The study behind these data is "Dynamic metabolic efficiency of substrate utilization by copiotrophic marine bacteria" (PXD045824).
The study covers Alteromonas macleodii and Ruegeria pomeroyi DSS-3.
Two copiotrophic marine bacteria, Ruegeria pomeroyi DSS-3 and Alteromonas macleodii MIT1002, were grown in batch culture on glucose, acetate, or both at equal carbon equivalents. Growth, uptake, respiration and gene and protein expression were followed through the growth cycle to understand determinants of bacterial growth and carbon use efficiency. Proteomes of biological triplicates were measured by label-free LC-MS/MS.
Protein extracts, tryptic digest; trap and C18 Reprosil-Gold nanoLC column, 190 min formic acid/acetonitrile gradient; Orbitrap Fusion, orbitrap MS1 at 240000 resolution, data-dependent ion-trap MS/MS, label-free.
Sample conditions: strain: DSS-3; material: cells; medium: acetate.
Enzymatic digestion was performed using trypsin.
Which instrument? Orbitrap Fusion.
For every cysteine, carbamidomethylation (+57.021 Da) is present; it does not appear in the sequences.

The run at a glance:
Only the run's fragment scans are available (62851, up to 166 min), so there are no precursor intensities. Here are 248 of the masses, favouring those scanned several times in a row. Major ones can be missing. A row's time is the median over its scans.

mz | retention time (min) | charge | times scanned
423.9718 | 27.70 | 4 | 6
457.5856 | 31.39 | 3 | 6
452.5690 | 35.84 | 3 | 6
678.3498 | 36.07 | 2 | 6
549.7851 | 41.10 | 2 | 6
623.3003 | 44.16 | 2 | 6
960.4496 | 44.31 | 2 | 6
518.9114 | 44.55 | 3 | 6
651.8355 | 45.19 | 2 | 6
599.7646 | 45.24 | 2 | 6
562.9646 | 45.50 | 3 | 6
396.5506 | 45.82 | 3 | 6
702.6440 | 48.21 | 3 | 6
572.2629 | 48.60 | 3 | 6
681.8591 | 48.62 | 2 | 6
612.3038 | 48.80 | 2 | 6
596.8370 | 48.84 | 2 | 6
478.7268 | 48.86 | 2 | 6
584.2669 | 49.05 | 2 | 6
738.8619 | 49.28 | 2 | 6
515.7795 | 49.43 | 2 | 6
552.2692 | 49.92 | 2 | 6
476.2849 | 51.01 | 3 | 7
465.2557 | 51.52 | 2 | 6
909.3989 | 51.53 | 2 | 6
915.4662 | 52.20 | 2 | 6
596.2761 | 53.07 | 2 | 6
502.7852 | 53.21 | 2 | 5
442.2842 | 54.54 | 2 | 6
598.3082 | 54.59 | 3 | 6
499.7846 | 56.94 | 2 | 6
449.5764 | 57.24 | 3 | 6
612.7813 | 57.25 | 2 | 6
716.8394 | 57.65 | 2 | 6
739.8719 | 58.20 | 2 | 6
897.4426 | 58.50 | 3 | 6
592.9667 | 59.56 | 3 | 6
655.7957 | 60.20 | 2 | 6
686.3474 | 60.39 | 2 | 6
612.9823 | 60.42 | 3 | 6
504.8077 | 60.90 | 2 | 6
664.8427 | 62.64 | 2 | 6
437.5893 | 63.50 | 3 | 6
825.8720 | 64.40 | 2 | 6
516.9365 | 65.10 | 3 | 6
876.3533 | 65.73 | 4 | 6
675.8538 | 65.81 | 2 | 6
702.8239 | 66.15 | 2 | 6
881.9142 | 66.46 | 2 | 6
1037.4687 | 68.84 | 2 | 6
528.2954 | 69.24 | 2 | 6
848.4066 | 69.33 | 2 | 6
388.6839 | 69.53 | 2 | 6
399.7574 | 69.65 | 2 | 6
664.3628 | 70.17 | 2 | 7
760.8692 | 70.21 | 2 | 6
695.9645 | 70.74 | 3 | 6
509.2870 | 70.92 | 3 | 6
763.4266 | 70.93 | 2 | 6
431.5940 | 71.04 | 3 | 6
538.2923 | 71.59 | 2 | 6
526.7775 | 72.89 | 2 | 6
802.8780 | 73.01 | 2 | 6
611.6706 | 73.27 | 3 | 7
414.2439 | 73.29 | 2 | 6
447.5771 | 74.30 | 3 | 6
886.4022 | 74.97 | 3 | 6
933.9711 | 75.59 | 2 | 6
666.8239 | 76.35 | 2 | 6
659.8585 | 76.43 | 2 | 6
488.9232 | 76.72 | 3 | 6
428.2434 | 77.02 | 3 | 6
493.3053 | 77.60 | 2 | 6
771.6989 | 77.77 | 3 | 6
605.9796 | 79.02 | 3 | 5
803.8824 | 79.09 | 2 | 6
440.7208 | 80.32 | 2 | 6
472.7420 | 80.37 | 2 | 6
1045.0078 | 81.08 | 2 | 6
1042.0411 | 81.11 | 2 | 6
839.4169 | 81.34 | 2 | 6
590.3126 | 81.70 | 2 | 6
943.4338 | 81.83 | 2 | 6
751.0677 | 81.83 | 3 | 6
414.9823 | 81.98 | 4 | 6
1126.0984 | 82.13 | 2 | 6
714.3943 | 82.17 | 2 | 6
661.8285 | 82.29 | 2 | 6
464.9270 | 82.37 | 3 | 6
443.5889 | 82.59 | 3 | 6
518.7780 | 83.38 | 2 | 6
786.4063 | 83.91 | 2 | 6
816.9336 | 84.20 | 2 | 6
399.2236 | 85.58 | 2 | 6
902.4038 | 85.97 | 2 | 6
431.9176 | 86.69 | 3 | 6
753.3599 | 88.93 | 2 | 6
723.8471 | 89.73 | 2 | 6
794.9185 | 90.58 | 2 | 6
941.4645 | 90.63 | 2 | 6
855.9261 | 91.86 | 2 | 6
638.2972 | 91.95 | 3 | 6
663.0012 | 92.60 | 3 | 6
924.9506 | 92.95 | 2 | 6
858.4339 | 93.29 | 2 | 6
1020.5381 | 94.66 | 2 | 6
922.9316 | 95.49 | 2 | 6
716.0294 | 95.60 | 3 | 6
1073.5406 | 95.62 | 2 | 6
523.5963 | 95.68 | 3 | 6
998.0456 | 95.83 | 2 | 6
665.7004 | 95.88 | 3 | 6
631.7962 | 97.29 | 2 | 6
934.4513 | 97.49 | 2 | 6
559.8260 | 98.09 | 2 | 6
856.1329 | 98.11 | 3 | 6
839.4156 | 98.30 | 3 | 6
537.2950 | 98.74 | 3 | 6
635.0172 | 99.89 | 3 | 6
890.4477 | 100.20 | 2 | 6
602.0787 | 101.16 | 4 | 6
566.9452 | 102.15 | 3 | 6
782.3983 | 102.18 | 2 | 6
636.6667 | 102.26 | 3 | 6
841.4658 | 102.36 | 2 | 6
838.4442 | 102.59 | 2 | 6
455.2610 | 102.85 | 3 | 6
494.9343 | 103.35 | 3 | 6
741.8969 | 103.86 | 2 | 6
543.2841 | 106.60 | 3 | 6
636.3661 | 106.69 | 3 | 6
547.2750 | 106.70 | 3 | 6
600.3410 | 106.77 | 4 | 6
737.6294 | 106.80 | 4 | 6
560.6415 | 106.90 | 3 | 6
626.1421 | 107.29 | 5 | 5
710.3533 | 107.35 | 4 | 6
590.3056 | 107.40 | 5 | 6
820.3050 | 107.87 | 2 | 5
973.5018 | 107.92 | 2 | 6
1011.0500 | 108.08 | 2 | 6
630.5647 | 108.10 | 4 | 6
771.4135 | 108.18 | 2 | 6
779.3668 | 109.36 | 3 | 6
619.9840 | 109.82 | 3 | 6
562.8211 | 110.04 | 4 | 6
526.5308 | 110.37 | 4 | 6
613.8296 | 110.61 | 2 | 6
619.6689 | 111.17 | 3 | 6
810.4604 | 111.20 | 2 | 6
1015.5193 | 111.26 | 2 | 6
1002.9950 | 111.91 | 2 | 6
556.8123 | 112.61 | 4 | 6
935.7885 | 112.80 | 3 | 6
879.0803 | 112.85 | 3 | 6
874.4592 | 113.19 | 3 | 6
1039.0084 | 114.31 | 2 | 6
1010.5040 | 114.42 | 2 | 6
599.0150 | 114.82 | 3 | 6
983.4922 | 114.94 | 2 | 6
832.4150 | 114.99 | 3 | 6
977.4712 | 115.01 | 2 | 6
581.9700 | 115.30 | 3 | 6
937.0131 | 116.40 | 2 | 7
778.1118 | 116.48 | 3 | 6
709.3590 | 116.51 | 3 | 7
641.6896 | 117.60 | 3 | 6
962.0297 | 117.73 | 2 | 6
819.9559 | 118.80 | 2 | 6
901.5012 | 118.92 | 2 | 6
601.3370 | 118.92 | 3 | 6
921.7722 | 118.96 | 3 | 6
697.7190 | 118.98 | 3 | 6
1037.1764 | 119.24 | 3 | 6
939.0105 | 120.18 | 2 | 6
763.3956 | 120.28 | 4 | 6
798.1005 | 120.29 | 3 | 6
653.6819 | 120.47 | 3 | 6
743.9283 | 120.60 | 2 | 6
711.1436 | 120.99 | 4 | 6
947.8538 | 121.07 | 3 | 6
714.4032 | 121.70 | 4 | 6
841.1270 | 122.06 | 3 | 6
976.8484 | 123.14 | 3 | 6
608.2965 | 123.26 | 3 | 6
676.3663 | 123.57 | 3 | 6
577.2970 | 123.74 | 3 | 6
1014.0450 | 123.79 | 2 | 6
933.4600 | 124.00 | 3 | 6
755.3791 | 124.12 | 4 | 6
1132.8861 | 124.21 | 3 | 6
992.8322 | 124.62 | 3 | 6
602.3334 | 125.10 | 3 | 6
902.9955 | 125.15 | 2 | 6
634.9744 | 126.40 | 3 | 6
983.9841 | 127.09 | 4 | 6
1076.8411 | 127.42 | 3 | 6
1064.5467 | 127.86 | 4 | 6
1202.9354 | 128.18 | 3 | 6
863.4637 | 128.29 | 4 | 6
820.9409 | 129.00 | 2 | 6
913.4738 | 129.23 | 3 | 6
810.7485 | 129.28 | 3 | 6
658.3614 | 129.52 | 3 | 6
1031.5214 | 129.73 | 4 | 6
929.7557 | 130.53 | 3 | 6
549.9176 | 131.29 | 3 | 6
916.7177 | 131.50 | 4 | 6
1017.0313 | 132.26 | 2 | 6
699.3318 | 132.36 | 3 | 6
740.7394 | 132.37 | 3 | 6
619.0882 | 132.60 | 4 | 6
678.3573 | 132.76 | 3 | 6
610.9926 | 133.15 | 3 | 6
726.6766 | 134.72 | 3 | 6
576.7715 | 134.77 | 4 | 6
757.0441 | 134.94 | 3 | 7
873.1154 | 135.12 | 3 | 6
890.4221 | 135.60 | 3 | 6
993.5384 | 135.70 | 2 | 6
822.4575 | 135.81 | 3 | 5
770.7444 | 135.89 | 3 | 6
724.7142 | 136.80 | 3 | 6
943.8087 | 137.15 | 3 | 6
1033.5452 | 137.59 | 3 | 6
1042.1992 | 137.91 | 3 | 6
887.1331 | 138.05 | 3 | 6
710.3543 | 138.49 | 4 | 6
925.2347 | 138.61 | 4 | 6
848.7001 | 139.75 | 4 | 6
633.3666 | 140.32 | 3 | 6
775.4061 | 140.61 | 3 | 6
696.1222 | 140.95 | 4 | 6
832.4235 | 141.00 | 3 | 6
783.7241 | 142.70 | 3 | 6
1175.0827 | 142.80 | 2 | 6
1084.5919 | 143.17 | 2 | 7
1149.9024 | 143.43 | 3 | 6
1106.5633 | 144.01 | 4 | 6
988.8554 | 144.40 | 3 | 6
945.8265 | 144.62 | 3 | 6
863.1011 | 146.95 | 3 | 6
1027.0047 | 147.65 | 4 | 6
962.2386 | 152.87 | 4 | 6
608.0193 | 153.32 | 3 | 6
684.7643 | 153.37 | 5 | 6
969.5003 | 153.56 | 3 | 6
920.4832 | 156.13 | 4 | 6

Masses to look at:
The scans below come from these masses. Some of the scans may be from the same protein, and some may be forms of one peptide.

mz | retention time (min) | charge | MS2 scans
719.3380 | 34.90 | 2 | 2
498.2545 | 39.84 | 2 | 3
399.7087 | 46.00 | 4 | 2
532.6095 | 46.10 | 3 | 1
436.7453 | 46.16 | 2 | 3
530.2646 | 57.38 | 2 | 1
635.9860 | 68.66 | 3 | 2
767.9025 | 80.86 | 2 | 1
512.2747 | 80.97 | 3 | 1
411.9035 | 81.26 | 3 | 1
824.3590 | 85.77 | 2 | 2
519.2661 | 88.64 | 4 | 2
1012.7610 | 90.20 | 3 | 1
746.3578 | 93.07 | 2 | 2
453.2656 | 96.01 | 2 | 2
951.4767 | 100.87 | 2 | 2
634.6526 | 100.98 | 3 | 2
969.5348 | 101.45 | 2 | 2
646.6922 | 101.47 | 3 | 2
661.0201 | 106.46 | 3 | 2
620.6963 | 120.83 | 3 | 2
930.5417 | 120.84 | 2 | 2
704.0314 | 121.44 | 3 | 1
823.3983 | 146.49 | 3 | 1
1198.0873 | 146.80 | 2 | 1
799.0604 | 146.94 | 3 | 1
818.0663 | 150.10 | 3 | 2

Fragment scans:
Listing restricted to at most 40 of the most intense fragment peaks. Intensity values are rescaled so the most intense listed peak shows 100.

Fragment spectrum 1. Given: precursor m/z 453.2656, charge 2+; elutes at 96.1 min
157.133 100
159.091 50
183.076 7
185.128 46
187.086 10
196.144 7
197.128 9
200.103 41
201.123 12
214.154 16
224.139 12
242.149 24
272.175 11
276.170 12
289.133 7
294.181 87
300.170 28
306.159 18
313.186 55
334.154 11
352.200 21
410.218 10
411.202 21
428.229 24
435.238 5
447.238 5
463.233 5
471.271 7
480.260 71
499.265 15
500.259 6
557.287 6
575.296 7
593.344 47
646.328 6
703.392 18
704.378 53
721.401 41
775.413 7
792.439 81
Putative IDs:
- LAQLWFK [99%]
Protein: Cytochrome c oxidase subunit 2 (ctaC, Q5LNX7)
Peak identities:
a2	157.133
y2	294.181
y6	792.439
y3	480.260
b3	313.186
y5-NH3	704.378
imm(W)	159.091
y4	593.344
b2	185.128
y5	721.401
internal-AQ	200.103
internal-LW	300.170
internal-QL	242.149
internal-QLW	428.229
internal-WF-CO	306.159
internal-QL-CO	214.154
internal-AQLW	499.265
y2-H2O	276.170
internal-LW-CO	272.175
internal-WF	334.154
y6-NH3	775.413
internal-QLWF	575.296
internal-LWF	447.238
y3-NH3	463.233

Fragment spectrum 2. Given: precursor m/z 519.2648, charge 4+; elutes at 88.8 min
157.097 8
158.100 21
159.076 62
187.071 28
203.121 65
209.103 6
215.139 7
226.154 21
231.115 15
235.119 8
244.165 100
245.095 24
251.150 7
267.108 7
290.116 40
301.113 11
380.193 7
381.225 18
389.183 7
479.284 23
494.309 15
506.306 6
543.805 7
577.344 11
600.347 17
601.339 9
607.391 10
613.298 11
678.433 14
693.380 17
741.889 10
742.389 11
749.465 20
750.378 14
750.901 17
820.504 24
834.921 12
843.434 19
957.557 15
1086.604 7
Putative IDs:
- SAMVGENGELEHAAAILHPK [99%]
Protein: Peptide synthase (SPO0826, Q5LV76)
Peak identities:
y2	244.165
internal-MV-CO	203.121
b2	159.076
b3	290.116
internal-GE	187.071
y8	820.504
y9++	479.284
y2-H2O	226.154
y7	749.465
y16++	843.434
y3	381.225
y11++	600.347
y13++	693.380
y9	957.557
internal-MV	231.115
y4	494.309
y6	678.433
y16-NH3++	834.921
internal-GEN	301.113
y14-NH3++ isotope	742.389
y14-NH3++	741.889
y5	607.391
internal-HP	235.119
internal-VG	157.097
b4	389.183
internal-LEH	380.193
y10	1086.604
y10++	543.805
internal-EH	267.108
internal-LH	251.150
internal-HA	209.103

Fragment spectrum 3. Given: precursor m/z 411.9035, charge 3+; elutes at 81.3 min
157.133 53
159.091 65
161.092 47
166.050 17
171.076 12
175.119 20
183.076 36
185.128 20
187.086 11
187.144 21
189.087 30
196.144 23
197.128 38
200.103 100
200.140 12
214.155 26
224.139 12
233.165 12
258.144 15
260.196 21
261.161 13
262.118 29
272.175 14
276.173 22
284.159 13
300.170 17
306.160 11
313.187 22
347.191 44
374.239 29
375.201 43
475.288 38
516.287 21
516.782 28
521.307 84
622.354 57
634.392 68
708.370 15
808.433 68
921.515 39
Compared with scan 1, this peptide measures about 328.17 Da heavier. Shared peaks include scan 1's b2 and b3. Shifted by that mass: scan 1's y2 to 622.354 (y5 here), y3 to 808.433 (y6 here), y4 to 921.515 (y7 here).
Putative IDs:
- LAQLWFKAEK [99%]
Protein: Cytochrome c oxidase subunit 2 (ctaC, Q5LNX7)
Peak identities:
y6	808.433
imm(W)	159.091
y5	622.354
a2	157.133
y3	347.191
y7	921.515
y4	475.288
y8-NH3++	516.782
b3	313.187
y8-H2O++	516.287
b2	185.128
y2-H2O	258.144

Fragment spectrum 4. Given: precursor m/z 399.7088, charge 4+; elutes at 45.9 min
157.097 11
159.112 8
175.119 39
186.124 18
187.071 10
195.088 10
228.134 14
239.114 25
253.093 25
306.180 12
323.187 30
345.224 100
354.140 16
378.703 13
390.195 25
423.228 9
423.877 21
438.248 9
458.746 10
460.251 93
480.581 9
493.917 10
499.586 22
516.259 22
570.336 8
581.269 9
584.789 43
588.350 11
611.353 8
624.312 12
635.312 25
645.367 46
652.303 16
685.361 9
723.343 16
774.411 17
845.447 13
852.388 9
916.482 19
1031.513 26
Putative IDs:
- VGGLTHDAAEGKDGLR [99%]
Protein: Peptide synthase (SPO0826, Q5LV76)
Peak identities:
y3	345.224
y4	460.251
y6	645.367
y11++	584.789
y1	175.119
y6++	323.187
y10	1031.513
y11+++	390.195
internal-TH	239.114
y12++	635.312
internal-HD	253.093
y10++	516.259
y15+++	499.586
y12+++	423.877
y9	916.482
a3	186.124
y7	774.411
internal-THD	354.140
internal-GGL	228.134
y8	845.447
y7-H2O++	378.703
b2	157.097
y5	588.350
internal-DA	187.071
y9++	458.746
y8++	423.228
y14+++	480.581
y5-H2O	570.336

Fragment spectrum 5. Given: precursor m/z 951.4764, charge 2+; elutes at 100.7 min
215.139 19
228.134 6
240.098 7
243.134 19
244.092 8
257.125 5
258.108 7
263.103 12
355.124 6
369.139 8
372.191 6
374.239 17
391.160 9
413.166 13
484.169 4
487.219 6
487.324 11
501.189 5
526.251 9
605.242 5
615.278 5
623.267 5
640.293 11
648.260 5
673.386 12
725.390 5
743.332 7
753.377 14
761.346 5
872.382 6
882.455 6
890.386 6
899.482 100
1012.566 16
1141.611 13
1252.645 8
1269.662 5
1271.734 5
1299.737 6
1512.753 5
Putative IDs:
- ELFDQQEIPEGEINIK [99%]
Protein: Cytochrome c oxidase subunit 2 (ctaC, Q5LNX7)
Peak identities:
y8	899.482
a2	215.139
b2	243.134
y3	374.239
y9	1012.566
internal-PEGE	413.166
y10	1141.611
internal-FD	263.103
y6	673.386
internal-PEGEIN	640.293
y4	487.324
internal-FDQ	391.160
internal-PEGEI	526.251
internal-DQ	244.092
y11-NH3	1252.645
b6-H2O	743.332
internal-QE	258.108
internal-QE-H2O	240.098
b4-H2O	487.219
b3-H2O	372.191
internal-IN	228.134
b7	890.386
y8-NH3	882.455
b7-H2O	872.382
b5-H2O	615.278
y11	1269.662
b6	761.346
y13	1512.753
internal-QQ	257.125

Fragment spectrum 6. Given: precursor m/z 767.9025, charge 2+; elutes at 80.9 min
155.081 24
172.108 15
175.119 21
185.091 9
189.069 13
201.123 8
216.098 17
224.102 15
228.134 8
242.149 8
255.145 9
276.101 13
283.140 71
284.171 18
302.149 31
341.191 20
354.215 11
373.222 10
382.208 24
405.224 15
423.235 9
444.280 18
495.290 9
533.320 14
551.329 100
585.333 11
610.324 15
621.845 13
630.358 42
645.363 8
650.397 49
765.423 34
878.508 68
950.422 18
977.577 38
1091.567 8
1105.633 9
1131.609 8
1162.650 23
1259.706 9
Putative IDs:
- MGSPGQVLDVPLGHK [99%]
Protein: Peptide synthase (SPO0826, Q5LV76)
Peak identities:
y5	551.329
internal-PGQ	283.140
y8	878.508
y6	650.397
y12++	630.358
y9	977.577
y7	765.423
internal-PG	155.081
internal-PGQV	382.208
y11	1162.650
y3	341.191
y2	284.171
internal-PLGH	405.224
b3	276.101
b2	189.069
y12-NH3++	621.845
y12	1259.706
internal-SP	185.091
internal-PGQVL	495.290
y10	1105.633
internal-QV	228.134

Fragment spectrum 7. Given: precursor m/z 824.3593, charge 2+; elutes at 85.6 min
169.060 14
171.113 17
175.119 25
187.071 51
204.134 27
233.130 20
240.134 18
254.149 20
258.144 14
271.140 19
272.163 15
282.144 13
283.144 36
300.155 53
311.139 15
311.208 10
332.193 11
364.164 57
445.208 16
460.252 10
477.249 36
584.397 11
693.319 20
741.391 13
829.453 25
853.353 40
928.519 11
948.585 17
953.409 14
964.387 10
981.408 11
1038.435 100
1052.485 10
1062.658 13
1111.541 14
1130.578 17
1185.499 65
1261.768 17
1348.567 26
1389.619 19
Putative IDs:
- EGIYFGQCSELCGK [99%]
Protein: Cytochrome c oxidase subunit 2 (ctaC, Q5LNX7)
Peak identities:
y9	1038.435
y10	1185.499
y3	364.164
b3	300.155
b2	187.071
y7	853.353
y4	477.249
internal-YF-CO	283.144
y2	204.134
y11	1348.567
y6	693.319
internal-GI	171.113
b4-H2O	445.208
a3	272.163
internal-YF	311.139
b2-H2O	169.060
b3-H2O	282.144
y8	981.408
y8-NH3	964.387
Further peaks fit a co-eluting peptide: VGTVTM(ox)DVAQAVQNAK (2+), giving b3 258.144, y3 332.193, y4 460.252, y8 829.453, y9 928.519

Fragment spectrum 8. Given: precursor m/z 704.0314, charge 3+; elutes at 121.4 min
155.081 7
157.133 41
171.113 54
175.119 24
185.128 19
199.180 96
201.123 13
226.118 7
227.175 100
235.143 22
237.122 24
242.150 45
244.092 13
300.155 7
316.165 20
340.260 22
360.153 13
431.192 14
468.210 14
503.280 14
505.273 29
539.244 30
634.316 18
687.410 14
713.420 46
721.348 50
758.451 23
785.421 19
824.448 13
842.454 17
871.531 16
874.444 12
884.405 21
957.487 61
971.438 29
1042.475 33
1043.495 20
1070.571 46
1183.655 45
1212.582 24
Putative IDs:
- AVAIDPFAIGIASYSETGTAR [99%]
Protein: OmpA domain protein (SPO0055, Q5LWK2)
Peak identities:
b2	171.113
y7	721.348
b3	242.150
y10	1042.475
y9	971.438
y5	505.273
y12	1212.582
y1	175.119
y8	884.405
internal-PFA	316.165
b8	785.421
y6	634.316
internal-DPFA	431.192
internal-DPF	360.153
internal-AID	300.155

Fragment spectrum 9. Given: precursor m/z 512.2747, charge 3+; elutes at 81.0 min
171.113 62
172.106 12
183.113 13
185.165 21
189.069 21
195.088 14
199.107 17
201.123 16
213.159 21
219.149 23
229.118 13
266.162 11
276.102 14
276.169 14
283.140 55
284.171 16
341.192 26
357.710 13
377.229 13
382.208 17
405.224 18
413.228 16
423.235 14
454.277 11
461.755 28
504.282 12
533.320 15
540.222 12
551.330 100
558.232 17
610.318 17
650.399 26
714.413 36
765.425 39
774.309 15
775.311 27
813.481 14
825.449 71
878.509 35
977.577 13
Same neutral mass as scan 6, at another charge and at about the same time. Shared peaks include scan 6's b3, y2, y3, y5, y6, y7, y8 and y9.
Putative IDs:
- MGSPGQVLDVPLGHK [99%]
Protein: Peptide synthase (SPO0826, Q5LV76)
Peak identities:
y5	551.330
internal-PGQ	283.140
y7	765.425
y8	878.509
y3	341.192
y6	650.399
b2	189.069
internal-PLGH	405.224
internal-PGQV	382.208
b6	558.232
internal-PGQVLD	610.318
y2	284.171
y5++	276.169
b3	276.102
y9	977.577
b6-H2O	540.222
y4	454.277
y2-H2O	266.162

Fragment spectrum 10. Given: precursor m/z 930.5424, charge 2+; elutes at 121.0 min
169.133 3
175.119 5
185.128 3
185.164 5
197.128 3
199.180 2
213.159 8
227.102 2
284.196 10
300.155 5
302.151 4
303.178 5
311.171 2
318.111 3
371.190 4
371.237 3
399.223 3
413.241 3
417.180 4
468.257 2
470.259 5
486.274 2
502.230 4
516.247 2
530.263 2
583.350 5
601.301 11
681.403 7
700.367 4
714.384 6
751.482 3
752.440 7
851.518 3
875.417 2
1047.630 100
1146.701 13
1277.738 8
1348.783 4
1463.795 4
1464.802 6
Putative IDs:
- VLALDAMVPVVAPVNPVR [99%]
Protein: OmpA domain protein (SPO0055, Q5LWK2)
Peak identities:
y10	1047.630
y11	1146.701
b3	284.196
b2	213.159
y12	1277.738
y6	681.403
y7	752.440
b7	714.384
y14 isotope	1464.802
y1	175.119
internal-ALD	300.155
a2	185.164
internal-DAMV	417.180
internal-ALDA	371.190
y13	1348.783
y14	1463.795
internal-AMV	302.151
internal-DAM	318.111
internal-LA	185.128
internal-VP-CO	169.133
y3	371.237
internal-LALD	413.241
internal-VP	197.128
y4-NH3	468.257
internal-PVN	311.171

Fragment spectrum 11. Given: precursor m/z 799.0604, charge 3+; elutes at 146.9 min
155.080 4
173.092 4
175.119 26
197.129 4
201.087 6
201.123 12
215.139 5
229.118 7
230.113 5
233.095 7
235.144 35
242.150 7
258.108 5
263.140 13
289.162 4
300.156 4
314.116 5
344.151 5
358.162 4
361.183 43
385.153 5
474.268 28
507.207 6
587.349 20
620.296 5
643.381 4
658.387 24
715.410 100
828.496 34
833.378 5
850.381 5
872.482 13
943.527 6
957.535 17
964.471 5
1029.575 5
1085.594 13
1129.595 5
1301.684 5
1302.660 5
Putative IDs:
- YVEDLTELMDTGAELGALLGER [99%]
Protein: Peptide synthase (SPO0826, Q5LV76)
Peak identities:
y7	715.410
y3	361.183
a2	235.144
y8	828.496
y4	474.268
y1	175.119
y6	658.387
y5	587.349
y9	957.535
b2	263.140
y11	1085.594
internal-VE-CO	201.123
internal-LGA	242.150
internal-VE	229.118
b4	507.207
internal-AE	201.087
internal-TGA	230.113
b5	620.296
y13	1301.684
b7	850.381
internal-GAE	258.108
internal-LT	215.139
y3-NH3	344.151
internal-EDL	358.162
internal-LT-H2O	197.129
internal-ELG	300.156
internal-AE-CO	173.092

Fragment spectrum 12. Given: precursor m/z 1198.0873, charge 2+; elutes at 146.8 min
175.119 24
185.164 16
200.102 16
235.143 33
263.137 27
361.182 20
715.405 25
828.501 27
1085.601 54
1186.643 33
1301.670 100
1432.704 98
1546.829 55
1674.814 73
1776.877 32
Same neutral mass as scan 11, in a different charge state and at about the same time. Shared peaks include scan 11's b2, y1, y3, y7, y8, y11 and y13.
Putative IDs:
- YVEDLTELMDTGAELGALLGER [90%]
Protein: Peptide synthase (SPO0826, Q5LV76)
Peak identities:
y13	1301.670
y14	1432.704
y16	1674.814
y11	1085.601
a2	235.143
y12	1186.643
b2	263.137
y8	828.501
y7	715.405
y1	175.119
y3	361.182

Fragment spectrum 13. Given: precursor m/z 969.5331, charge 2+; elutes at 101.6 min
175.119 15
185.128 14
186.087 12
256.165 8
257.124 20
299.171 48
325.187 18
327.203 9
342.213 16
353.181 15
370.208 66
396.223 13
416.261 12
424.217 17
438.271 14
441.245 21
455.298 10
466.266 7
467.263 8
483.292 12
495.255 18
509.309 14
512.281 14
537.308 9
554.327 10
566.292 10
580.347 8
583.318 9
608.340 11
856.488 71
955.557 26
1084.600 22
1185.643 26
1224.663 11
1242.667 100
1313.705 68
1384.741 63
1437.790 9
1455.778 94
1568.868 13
Putative IDs:
- LANAIAAAGTEVPLTELQR [99%]
Protein: OmpA domain protein (SPO0055, Q5LWK2)
Peak identities:
y11	1242.667
y14	1455.778
y7	856.488
y12	1313.705
b4	370.208
y13	1384.741
b3	299.171
y8	955.557
y10	1185.643
y9	1084.600
internal-ANA	257.124
a4	342.213
y1	175.119
b4-NH3	353.181
b2	185.128
y15	1568.868
y3	416.261
internal-AN	186.087
b5	483.292
y11-H2O	1224.663
b7-NH3	608.340
a5	455.298
b6	554.327
b6-NH3	537.308
internal-AIAA	327.203
internal-AIA	256.165
b5-NH3	466.266

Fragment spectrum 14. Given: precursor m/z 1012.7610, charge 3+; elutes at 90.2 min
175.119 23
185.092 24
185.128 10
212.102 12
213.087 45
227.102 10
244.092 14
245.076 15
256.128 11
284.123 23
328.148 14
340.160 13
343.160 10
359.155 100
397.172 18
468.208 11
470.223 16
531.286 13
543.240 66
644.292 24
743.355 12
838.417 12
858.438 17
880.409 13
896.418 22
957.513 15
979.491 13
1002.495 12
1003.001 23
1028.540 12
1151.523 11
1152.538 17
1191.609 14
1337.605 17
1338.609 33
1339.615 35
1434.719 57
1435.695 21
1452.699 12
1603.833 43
Putative IDs: no confident match

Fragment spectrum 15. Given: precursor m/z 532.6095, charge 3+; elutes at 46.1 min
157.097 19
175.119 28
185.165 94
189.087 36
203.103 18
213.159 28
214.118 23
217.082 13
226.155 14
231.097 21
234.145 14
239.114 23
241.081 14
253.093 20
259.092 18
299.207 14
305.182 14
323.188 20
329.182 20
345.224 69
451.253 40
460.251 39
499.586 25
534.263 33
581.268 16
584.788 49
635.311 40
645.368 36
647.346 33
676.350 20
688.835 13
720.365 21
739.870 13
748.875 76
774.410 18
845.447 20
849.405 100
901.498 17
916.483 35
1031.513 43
Same neutral mass as scan 4, at another charge and at about the same time. Shared peaks include scan 4's y6++, y7, y8, y9, y10, y11++, y12++ and y15+++.
Putative IDs:
- VGGLTHDAAEGKDGLR [99%]
Protein: Peptide synthase (SPO0826, Q5LV76)
Peak identities:
y15++	748.875
y3	345.224
y11++	584.788
y10	1031.513
y12++	635.311
y4	460.251
y6	645.368
y9	916.483
y1	175.119
y15+++	499.586
b3	214.118
internal-TH	239.114
y14++	720.365
internal-GGLT	329.182
y6++	323.188
y8	845.447
internal-HD	253.093
b2	157.097
y7	774.410
y15-H2O++	739.870

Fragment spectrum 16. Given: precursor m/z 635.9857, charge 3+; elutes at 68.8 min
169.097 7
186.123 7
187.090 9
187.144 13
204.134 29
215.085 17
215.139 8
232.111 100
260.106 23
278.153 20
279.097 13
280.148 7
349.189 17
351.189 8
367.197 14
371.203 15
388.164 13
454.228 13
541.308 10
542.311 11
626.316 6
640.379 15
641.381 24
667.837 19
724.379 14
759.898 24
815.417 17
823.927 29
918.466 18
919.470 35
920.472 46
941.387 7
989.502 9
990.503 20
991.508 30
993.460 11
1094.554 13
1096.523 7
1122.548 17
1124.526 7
Putative IDs:
- CVQALGIRPEQAESYGK [90%]
Protein: Peptide synthase (SPO0826, Q5LV76)
Peak identities:
a2	232.111
y15++	823.927
y2	204.134
y14++	759.898
b2	260.106
y12++	667.837
y15-NH3++	815.417
y3-H2O	349.189
y13++	724.379
y3	367.197
y4	454.228
b3	388.164
y2-H2O	186.123

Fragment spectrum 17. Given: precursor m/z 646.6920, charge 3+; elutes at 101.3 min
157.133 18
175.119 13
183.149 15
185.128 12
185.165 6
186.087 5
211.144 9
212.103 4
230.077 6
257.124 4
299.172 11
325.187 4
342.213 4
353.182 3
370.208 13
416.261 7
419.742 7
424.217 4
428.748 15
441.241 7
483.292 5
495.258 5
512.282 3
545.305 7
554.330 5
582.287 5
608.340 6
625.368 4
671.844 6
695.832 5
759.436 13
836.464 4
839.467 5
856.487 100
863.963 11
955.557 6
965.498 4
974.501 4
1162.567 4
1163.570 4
The same neutral mass as scan 13, in a different charge state and at about the same time. Recurring here: that scan's b3, b4, b5, b6, y1, y3, y7 and y8.
Putative IDs:
- LANAIAAAGTEVPLTELQR [99%]
Protein: OmpA domain protein (SPO0055, Q5LWK2)
Peak identities:
y7	856.487
a2	157.133
internal-PL-CO	183.149
y7++	428.748
y6	759.436
b4	370.208
y1	175.119
b2	185.128
b3	299.172
internal-PL	211.144
y7-H2O++	419.742
y4	545.305
y3	416.261
b7-NH3	608.340
y8	955.557
b5	483.292
internal-AN	186.087
y7-NH3	839.467
b6	554.330
internal-ANA	257.124
a4	342.213
b10-H2O	836.464
b7	625.368
b11-H2O	965.498
b4-NH3	353.182

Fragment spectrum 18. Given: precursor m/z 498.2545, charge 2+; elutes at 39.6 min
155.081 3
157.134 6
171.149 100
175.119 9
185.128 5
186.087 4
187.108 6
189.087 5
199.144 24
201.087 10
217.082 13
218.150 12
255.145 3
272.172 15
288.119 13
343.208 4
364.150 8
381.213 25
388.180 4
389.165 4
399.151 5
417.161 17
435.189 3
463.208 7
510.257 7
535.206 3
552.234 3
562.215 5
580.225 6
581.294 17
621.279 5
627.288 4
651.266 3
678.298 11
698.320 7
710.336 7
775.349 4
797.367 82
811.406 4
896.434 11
Putative IDs:
- VVSEAEYAK [99%]
Protein: Cytochrome c oxidase subunit 2 (ctaC, Q5LNX7)
Peak identities:
a2	171.149
y7	797.367
y3	381.213
b2	199.144
y5	581.294
internal-SEAE	417.161
internal-SE	217.082
internal-SEA	288.119
y2	218.150
y8	896.434
internal-EA	201.087
internal-AEY	364.150
y4	510.257
y6	710.336
internal-VS	187.108
internal-SE-CO	189.087
internal-AEYA	435.189

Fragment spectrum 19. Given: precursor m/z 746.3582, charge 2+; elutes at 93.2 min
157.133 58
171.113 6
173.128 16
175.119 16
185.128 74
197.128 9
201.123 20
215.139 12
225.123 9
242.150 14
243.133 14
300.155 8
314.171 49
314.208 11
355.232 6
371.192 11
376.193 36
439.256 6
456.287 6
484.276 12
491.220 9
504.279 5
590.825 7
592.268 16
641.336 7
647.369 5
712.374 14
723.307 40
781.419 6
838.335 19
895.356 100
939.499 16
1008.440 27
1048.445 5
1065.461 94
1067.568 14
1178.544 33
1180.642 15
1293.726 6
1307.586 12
Putative IDs:
- ALELGLGDMTDSNR [99%]
Protein: OmpA domain protein (SPO0055, Q5LWK2)
Peak identities:
y8	895.356
y10	1065.461
b2	185.128
a2	157.133
b3	314.171
y6	723.307
y3	376.193
y11	1178.544
y9	1008.440
y7	838.335
y5	592.268
y1	175.119
internal-LE	243.133
internal-LE-CO	215.139
y12	1307.586
b5	484.276
y4	491.220
internal-LE-H2O	225.123
internal-ELG	300.155
internal-LG	171.113
y10-NH3	1048.445

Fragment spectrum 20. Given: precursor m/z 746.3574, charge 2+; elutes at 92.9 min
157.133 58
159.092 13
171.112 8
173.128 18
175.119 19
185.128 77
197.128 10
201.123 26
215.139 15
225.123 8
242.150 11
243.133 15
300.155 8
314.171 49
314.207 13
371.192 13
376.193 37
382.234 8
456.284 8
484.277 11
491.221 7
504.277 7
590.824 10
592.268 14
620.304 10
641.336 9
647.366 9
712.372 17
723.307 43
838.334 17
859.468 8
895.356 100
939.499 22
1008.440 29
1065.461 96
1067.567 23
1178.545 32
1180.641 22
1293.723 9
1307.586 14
Same precursor as scan 19 and at about the same time. Shared peaks include scan 19's y5, y6, y7, y8, y9, y10, y11 and y12.
Putative IDs:
- ALELGLGDMTDSNR [99%]
Protein: OmpA domain protein (SPO0055, Q5LWK2)
Peak identities:
y8	895.356
y10	1065.461
b2	185.128
a2	157.133
b3	314.171
y6	723.307
y3	376.193
y11	1178.545
y9	1008.440
y1	175.119
y7	838.334
internal-LE-CO	215.139
internal-LE	243.133
y5	592.268
y12	1307.586
b5	484.277
internal-LE-H2O	225.123
internal-ELG	300.155
a5	456.284
internal-LG	171.112
y4	491.221

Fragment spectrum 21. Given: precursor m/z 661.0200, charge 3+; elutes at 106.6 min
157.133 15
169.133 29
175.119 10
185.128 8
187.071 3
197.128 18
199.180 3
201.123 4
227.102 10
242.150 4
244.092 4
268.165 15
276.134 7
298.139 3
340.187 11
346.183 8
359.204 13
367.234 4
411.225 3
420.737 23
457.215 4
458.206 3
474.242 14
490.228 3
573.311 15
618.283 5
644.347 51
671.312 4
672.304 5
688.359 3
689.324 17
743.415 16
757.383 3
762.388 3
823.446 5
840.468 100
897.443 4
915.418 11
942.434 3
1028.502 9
Putative IDs:
- AGFVDQAPELIPVAVQGNR [99%]
Protein: OmpA domain protein (SPO0055, Q5LWK2)
Peak identities:
y8	840.468
y6	644.347
internal-PV-CO	169.133
y8++	420.737
internal-PV	197.128
b7	689.324
y7	743.415
internal-PVA	268.165
y5	573.311
y4	474.242
b9	915.418
internal-PEL	340.187
internal-PE	227.102
y1	175.119
b10	1028.502
y3	346.183
b3	276.134
b7-NH3	672.304
b6	618.283
y8-NH3	823.446
b7-H2O	671.312
y4-NH3	457.215
internal-DQ	244.092
internal-PVAV	367.234
internal-APE	298.139
b5	490.228
internal-APEL	411.225

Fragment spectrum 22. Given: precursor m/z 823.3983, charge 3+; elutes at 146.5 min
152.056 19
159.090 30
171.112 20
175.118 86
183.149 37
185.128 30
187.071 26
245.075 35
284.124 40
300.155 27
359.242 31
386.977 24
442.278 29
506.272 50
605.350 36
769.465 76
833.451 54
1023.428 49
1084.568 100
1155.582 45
Putative IDs:
- VSTTDEGFADLLADEADLVM(ox)ALR [90%]
Protein: OmpA domain protein (SPO0055, Q5LWK2)
Peak identities:
y10-CH4SO	1084.568
y1	175.118
y7	833.451
y4	506.272
b10	1023.428
y5	605.350
y3	359.242
y4-CH4SO	442.278
internal-ADL	300.155

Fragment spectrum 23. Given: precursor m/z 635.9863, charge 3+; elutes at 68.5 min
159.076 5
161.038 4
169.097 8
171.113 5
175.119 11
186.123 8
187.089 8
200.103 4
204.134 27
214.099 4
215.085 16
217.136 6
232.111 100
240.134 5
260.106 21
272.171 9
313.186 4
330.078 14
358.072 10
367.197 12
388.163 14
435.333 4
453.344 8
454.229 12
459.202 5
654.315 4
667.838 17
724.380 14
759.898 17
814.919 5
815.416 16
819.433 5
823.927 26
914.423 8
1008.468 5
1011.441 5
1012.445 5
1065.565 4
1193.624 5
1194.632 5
The same precursor as scan 16 and at about the same time. Shared peaks include that scan's b3, y2, y3, y4, y12++, y13++, y14++ and y15++.
Putative IDs:
- CVQALGIRPEQAESYGK [99%]
Protein: Peptide synthase (SPO0826, Q5LV76)
Peak identities:
a2	232.111
y2	204.134
y15++	823.927
b2	260.106
y14++	759.898
y12++	667.838
y15-NH3++	815.416
y13++	724.380
b3	388.163
y3	367.197
y4	454.229
y2-H2O	186.123
y15-H2O++	814.919
b4	459.202
internal-LG	171.113
y9	1008.468
internal-QA	200.103
y6	654.315
internal-QAL	313.186

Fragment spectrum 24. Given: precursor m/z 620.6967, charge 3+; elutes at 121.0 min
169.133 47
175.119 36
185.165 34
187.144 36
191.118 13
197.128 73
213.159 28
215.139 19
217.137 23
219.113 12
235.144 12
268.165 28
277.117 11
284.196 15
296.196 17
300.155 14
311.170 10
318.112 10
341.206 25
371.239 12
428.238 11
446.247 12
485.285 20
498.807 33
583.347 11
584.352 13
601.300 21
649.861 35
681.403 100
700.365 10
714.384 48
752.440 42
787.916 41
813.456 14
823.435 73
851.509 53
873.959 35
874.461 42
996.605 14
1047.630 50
Same neutral mass as scan 10, in a different charge state and at about the same time. The peaks in common include that scan's b2, b3, b7, y1, y3, y6, y7 and y10.
Putative IDs:
- VLALDAMVPVVAPVNPVR [99%]
Protein: OmpA domain protein (SPO0055, Q5LWK2)
Peak identities:
y6	681.403
internal-VP	197.128
y8	851.509
y10	1047.630
b7	714.384
internal-VP-CO	169.133
y7	752.440
y1	175.119
a2	185.165
b2	213.159
internal-VAP	268.165
y6++	341.206
y4	485.285
internal-VPV	296.196
b3	284.196
internal-ALD	300.155
b8	813.456
y5	584.352
y3	371.239
b6	583.347
internal-PVN	311.170
internal-DAM	318.112

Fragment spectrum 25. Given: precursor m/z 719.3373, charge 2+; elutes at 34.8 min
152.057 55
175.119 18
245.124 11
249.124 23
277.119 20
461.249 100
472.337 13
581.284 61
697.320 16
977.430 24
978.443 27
Putative IDs:
- FETGSSRPDAQSR [90%]
Protein: OmpA domain protein (SPO0055, Q5LWK2)
Peak identities:
y4	461.249
y11++	581.284
b9	977.430
a2	249.124
b2	277.119
y1	175.119
y2-NH3	245.124

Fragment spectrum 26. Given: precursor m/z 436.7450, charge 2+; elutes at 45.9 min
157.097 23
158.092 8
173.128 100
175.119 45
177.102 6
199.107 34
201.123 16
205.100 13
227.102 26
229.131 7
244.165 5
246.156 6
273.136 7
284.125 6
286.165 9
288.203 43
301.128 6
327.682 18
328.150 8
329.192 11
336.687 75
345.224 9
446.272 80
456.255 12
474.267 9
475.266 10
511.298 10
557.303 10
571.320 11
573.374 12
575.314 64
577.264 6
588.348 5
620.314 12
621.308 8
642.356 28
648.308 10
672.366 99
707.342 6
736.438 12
Putative IDs:
- SLPETVAR [99%]
Protein: OmpA domain protein (SPO0055, Q5LWK2)
Peak identities:
a2	173.128
y6	672.366
y4	446.272
y6++	336.687
y5	575.314
y1	175.119
internal-PE-CO	199.107
internal-PE	227.102
y6-H2O++	327.682
b2	201.123
y5-H2O	557.303
y3	345.224
y1-NH3	158.092
internal-PET	328.150
y2-NH3	229.131
y2	246.156

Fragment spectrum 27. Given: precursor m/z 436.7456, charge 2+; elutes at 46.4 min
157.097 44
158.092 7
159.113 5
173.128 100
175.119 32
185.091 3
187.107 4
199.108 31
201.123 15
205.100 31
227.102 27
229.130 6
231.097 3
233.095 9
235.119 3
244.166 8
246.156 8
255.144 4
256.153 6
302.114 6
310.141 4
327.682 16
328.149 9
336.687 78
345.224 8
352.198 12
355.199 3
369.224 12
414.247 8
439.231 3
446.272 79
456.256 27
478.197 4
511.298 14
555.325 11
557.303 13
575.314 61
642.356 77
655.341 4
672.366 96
Same precursor as scan 26. Recurring here: scan 26's b2, y1, y2, y3, y4, y5, y6 and y6++.
Putative IDs:
- SLPETVAR [99%]
Protein: OmpA domain protein (SPO0055, Q5LWK2)
Peak identities:
a2	173.128
y6	672.366
y4	446.272
y6++	336.687
y5	575.314
y1	175.119
internal-PE-CO	199.108
internal-PE	227.102
y6-H2O++	327.682
b2	201.123
y5-H2O	557.303
internal-PET	328.149
y3	345.224
y2	246.156
y1-NH3	158.092
y2-NH3	229.130
y6-NH3	655.341
internal-PET-H2O	310.141
internal-ET	231.097
Further peaks fit a co-eluting peptide: TMSVSPPR (2+), giving b2 233.095, y3 369.224, y4 456.256, y5 555.325, y6 642.356

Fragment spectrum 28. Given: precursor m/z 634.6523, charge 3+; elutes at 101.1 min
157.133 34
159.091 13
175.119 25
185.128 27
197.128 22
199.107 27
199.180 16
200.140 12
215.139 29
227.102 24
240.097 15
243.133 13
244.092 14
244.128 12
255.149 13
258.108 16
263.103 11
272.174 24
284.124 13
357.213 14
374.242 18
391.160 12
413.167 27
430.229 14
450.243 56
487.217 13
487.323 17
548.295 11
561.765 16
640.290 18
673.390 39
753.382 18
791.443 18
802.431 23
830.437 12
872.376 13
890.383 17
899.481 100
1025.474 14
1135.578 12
The same neutral mass as scan 5, in a different charge state and at about the same time. The peaks in common include scan 5's b2, b7, y3, y4, y6 and y8.
Putative IDs:
- ELFDQQEIPEGEINIK [90%]
Protein: Cytochrome c oxidase subunit 2 (ctaC, Q5LNX7)
Peak identities:
y8	899.481
y8++	450.243
y6	673.390
a2	215.139
internal-PEGE	413.167
internal-PE-CO	199.107
internal-PE	227.102
y7	802.431
internal-PEGEIN	640.290
y3	374.242
y4	487.323
b7	890.383
internal-QE	258.108
internal-QE-H2O	240.097
internal-DQ	244.092
y3-NH3	357.213
internal-PEG	284.124
b7-H2O	872.376
b4-H2O	487.217
b2	243.133
internal-FDQ	391.160
internal-FD	263.103

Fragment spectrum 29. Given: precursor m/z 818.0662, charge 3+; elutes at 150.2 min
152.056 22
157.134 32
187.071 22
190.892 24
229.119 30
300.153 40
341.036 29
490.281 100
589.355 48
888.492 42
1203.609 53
Putative IDs:
- VSTTDEGFADLLADEADLVMALR [60%]
Protein: OmpA domain protein (SPO0055, Q5LWK2), if the peptide is right
Peak identities:
y4	490.281
y11	1203.609
y5	589.355
y8	888.492
internal-ADL	300.153
internal-DL	229.119
internal-EG	187.071

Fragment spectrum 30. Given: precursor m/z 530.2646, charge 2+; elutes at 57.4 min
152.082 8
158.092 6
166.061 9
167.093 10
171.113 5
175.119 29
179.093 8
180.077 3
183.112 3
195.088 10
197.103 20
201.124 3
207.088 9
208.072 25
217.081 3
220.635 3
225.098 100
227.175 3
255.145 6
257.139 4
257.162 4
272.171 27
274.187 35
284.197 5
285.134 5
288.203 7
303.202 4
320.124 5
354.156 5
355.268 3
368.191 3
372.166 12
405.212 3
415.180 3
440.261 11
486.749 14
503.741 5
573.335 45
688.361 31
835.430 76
Putative IDs:
- SHFDGIEVR [99%]
Protein: Peptide synthase (SPO0826, Q5LV76)
Peak identities:
b2	225.098
y7	835.430
y5	573.335
y2	274.187
y6	688.361
y1	175.119
a2	197.103
y8++	486.749
b3	372.166
b2-H2O	207.088
y1-NH3	158.092
internal-GI	171.113
internal-FDG	320.124
b3-H2O	354.156
internal-HF	285.134
y2-NH3	257.162
internal-HF-CO	257.139
internal-DGIE	415.180

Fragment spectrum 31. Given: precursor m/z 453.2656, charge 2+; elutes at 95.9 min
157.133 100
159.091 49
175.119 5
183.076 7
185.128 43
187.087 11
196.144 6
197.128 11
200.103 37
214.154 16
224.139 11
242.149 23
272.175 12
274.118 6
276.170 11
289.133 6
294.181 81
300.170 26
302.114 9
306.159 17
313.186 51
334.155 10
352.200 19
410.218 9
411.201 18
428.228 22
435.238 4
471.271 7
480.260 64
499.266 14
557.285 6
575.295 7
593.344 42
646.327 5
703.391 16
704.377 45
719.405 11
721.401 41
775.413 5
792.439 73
Same precursor as scan 1 and at about the same time. Recurring here: that scan's b2, b3, y2, y3, y4, y5 and y6.
Putative IDs:
- LAQLWFK [99%]
Protein: Cytochrome c oxidase subunit 2 (ctaC, Q5LNX7)
Peak identities:
a2	157.133
y2	294.181
y6	792.439
y3	480.260
b3	313.186
imm(W)	159.091
y5-NH3	704.377
b2	185.128
y4	593.344
y5	721.401
internal-AQ	200.103
internal-LW	300.170
internal-QL	242.149
internal-QLW	428.228
internal-WF-CO	306.159
internal-QL-CO	214.154
internal-AQLW	499.266
internal-LW-CO	272.175
y2-H2O	276.170
internal-WF	334.155
internal-QLWF	575.295
y6-NH3	775.413

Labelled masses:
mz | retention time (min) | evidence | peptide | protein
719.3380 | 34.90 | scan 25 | FETGSSRPDAQSR | OmpA domain protein (Q5LWK2)
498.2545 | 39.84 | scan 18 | VVSEAEYAK | ctaC
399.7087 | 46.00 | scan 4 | VGGLTHDAAEGKDGLR | Peptide synthase (Q5LV76)
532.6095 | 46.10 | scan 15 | VGGLTHDAAEGKDGLR | Peptide synthase (Q5LV76)
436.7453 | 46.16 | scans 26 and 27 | SLPETVAR | OmpA domain protein (Q5LWK2)
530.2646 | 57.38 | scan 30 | SHFDGIEVR | Peptide synthase (Q5LV76)
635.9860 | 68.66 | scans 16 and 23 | CVQALGIRPEQAESYGK | Peptide synthase (Q5LV76)
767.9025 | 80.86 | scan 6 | MGSPGQVLDVPLGHK | Peptide synthase (Q5LV76)
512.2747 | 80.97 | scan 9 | MGSPGQVLDVPLGHK | Peptide synthase (Q5LV76)
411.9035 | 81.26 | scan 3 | LAQLWFKAEK | ctaC
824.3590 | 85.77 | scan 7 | EGIYFGQCSELCGK | ctaC
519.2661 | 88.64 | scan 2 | SAMVGENGELEHAAAILHPK | Peptide synthase (Q5LV76)
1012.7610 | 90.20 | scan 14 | unknown | -
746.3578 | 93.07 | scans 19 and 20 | ALELGLGDMTDSNR | OmpA domain protein (Q5LWK2)
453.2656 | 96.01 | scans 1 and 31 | LAQLWFK | ctaC
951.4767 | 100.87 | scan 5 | ELFDQQEIPEGEINIK | ctaC
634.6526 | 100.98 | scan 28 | ELFDQQEIPEGEINIK | ctaC
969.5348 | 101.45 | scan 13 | LANAIAAAGTEVPLTELQR | OmpA domain protein (Q5LWK2)
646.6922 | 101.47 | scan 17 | LANAIAAAGTEVPLTELQR | OmpA domain protein (Q5LWK2)
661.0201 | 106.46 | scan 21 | AGFVDQAPELIPVAVQGNR | OmpA domain protein (Q5LWK2)
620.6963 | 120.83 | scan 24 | VLALDAMVPVVAPVNPVR | OmpA domain protein (Q5LWK2)
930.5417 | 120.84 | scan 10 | VLALDAMVPVVAPVNPVR | OmpA domain protein (Q5LWK2)
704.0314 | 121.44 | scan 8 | AVAIDPFAIGIASYSETGTAR | OmpA domain protein (Q5LWK2)
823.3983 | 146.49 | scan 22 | VSTTDEGFADLLADEADLVM(ox)ALR | OmpA domain protein (Q5LWK2)
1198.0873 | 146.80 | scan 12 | YVEDLTELMDTGAELGALLGER | Peptide synthase (Q5LV76)
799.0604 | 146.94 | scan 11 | YVEDLTELMDTGAELGALLGER | Peptide synthase (Q5LV76)
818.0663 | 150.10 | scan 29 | VSTTDEGFADLLADEADLVMALR (uncertain) | OmpA domain protein (Q5LWK2), if the peptide is right

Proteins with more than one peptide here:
- Scans 1, 3, 5, 7, 18, 28 and 31: 5 peptides of Cytochrome c oxidase subunit 2 (ctaC, Q5LNX7). These scans cover residues 116-131, 215-238 and 249-257 of its 278 residues.
- Scans 2, 4, 6, 9, 11, 12, 15, 16, 23 and 30: 6 peptides of Peptide synthase (SPO0826, Q5LV76). These scans cover residues 43-101, 123-137, 144-152 and 178-193 of its 193 residues.
- Scans 8, 10, 13, 17, 19, 20, 21, 22, 24, 25, 26 and 27: 8 peptides of OmpA domain protein (SPO0055, Q5LWK2). These scans cover residues 139-161, 171-184, 187-204, 258-265, 275-295, 357-394 and 411-423 of its 518 residues. Scan 29 may belong here too.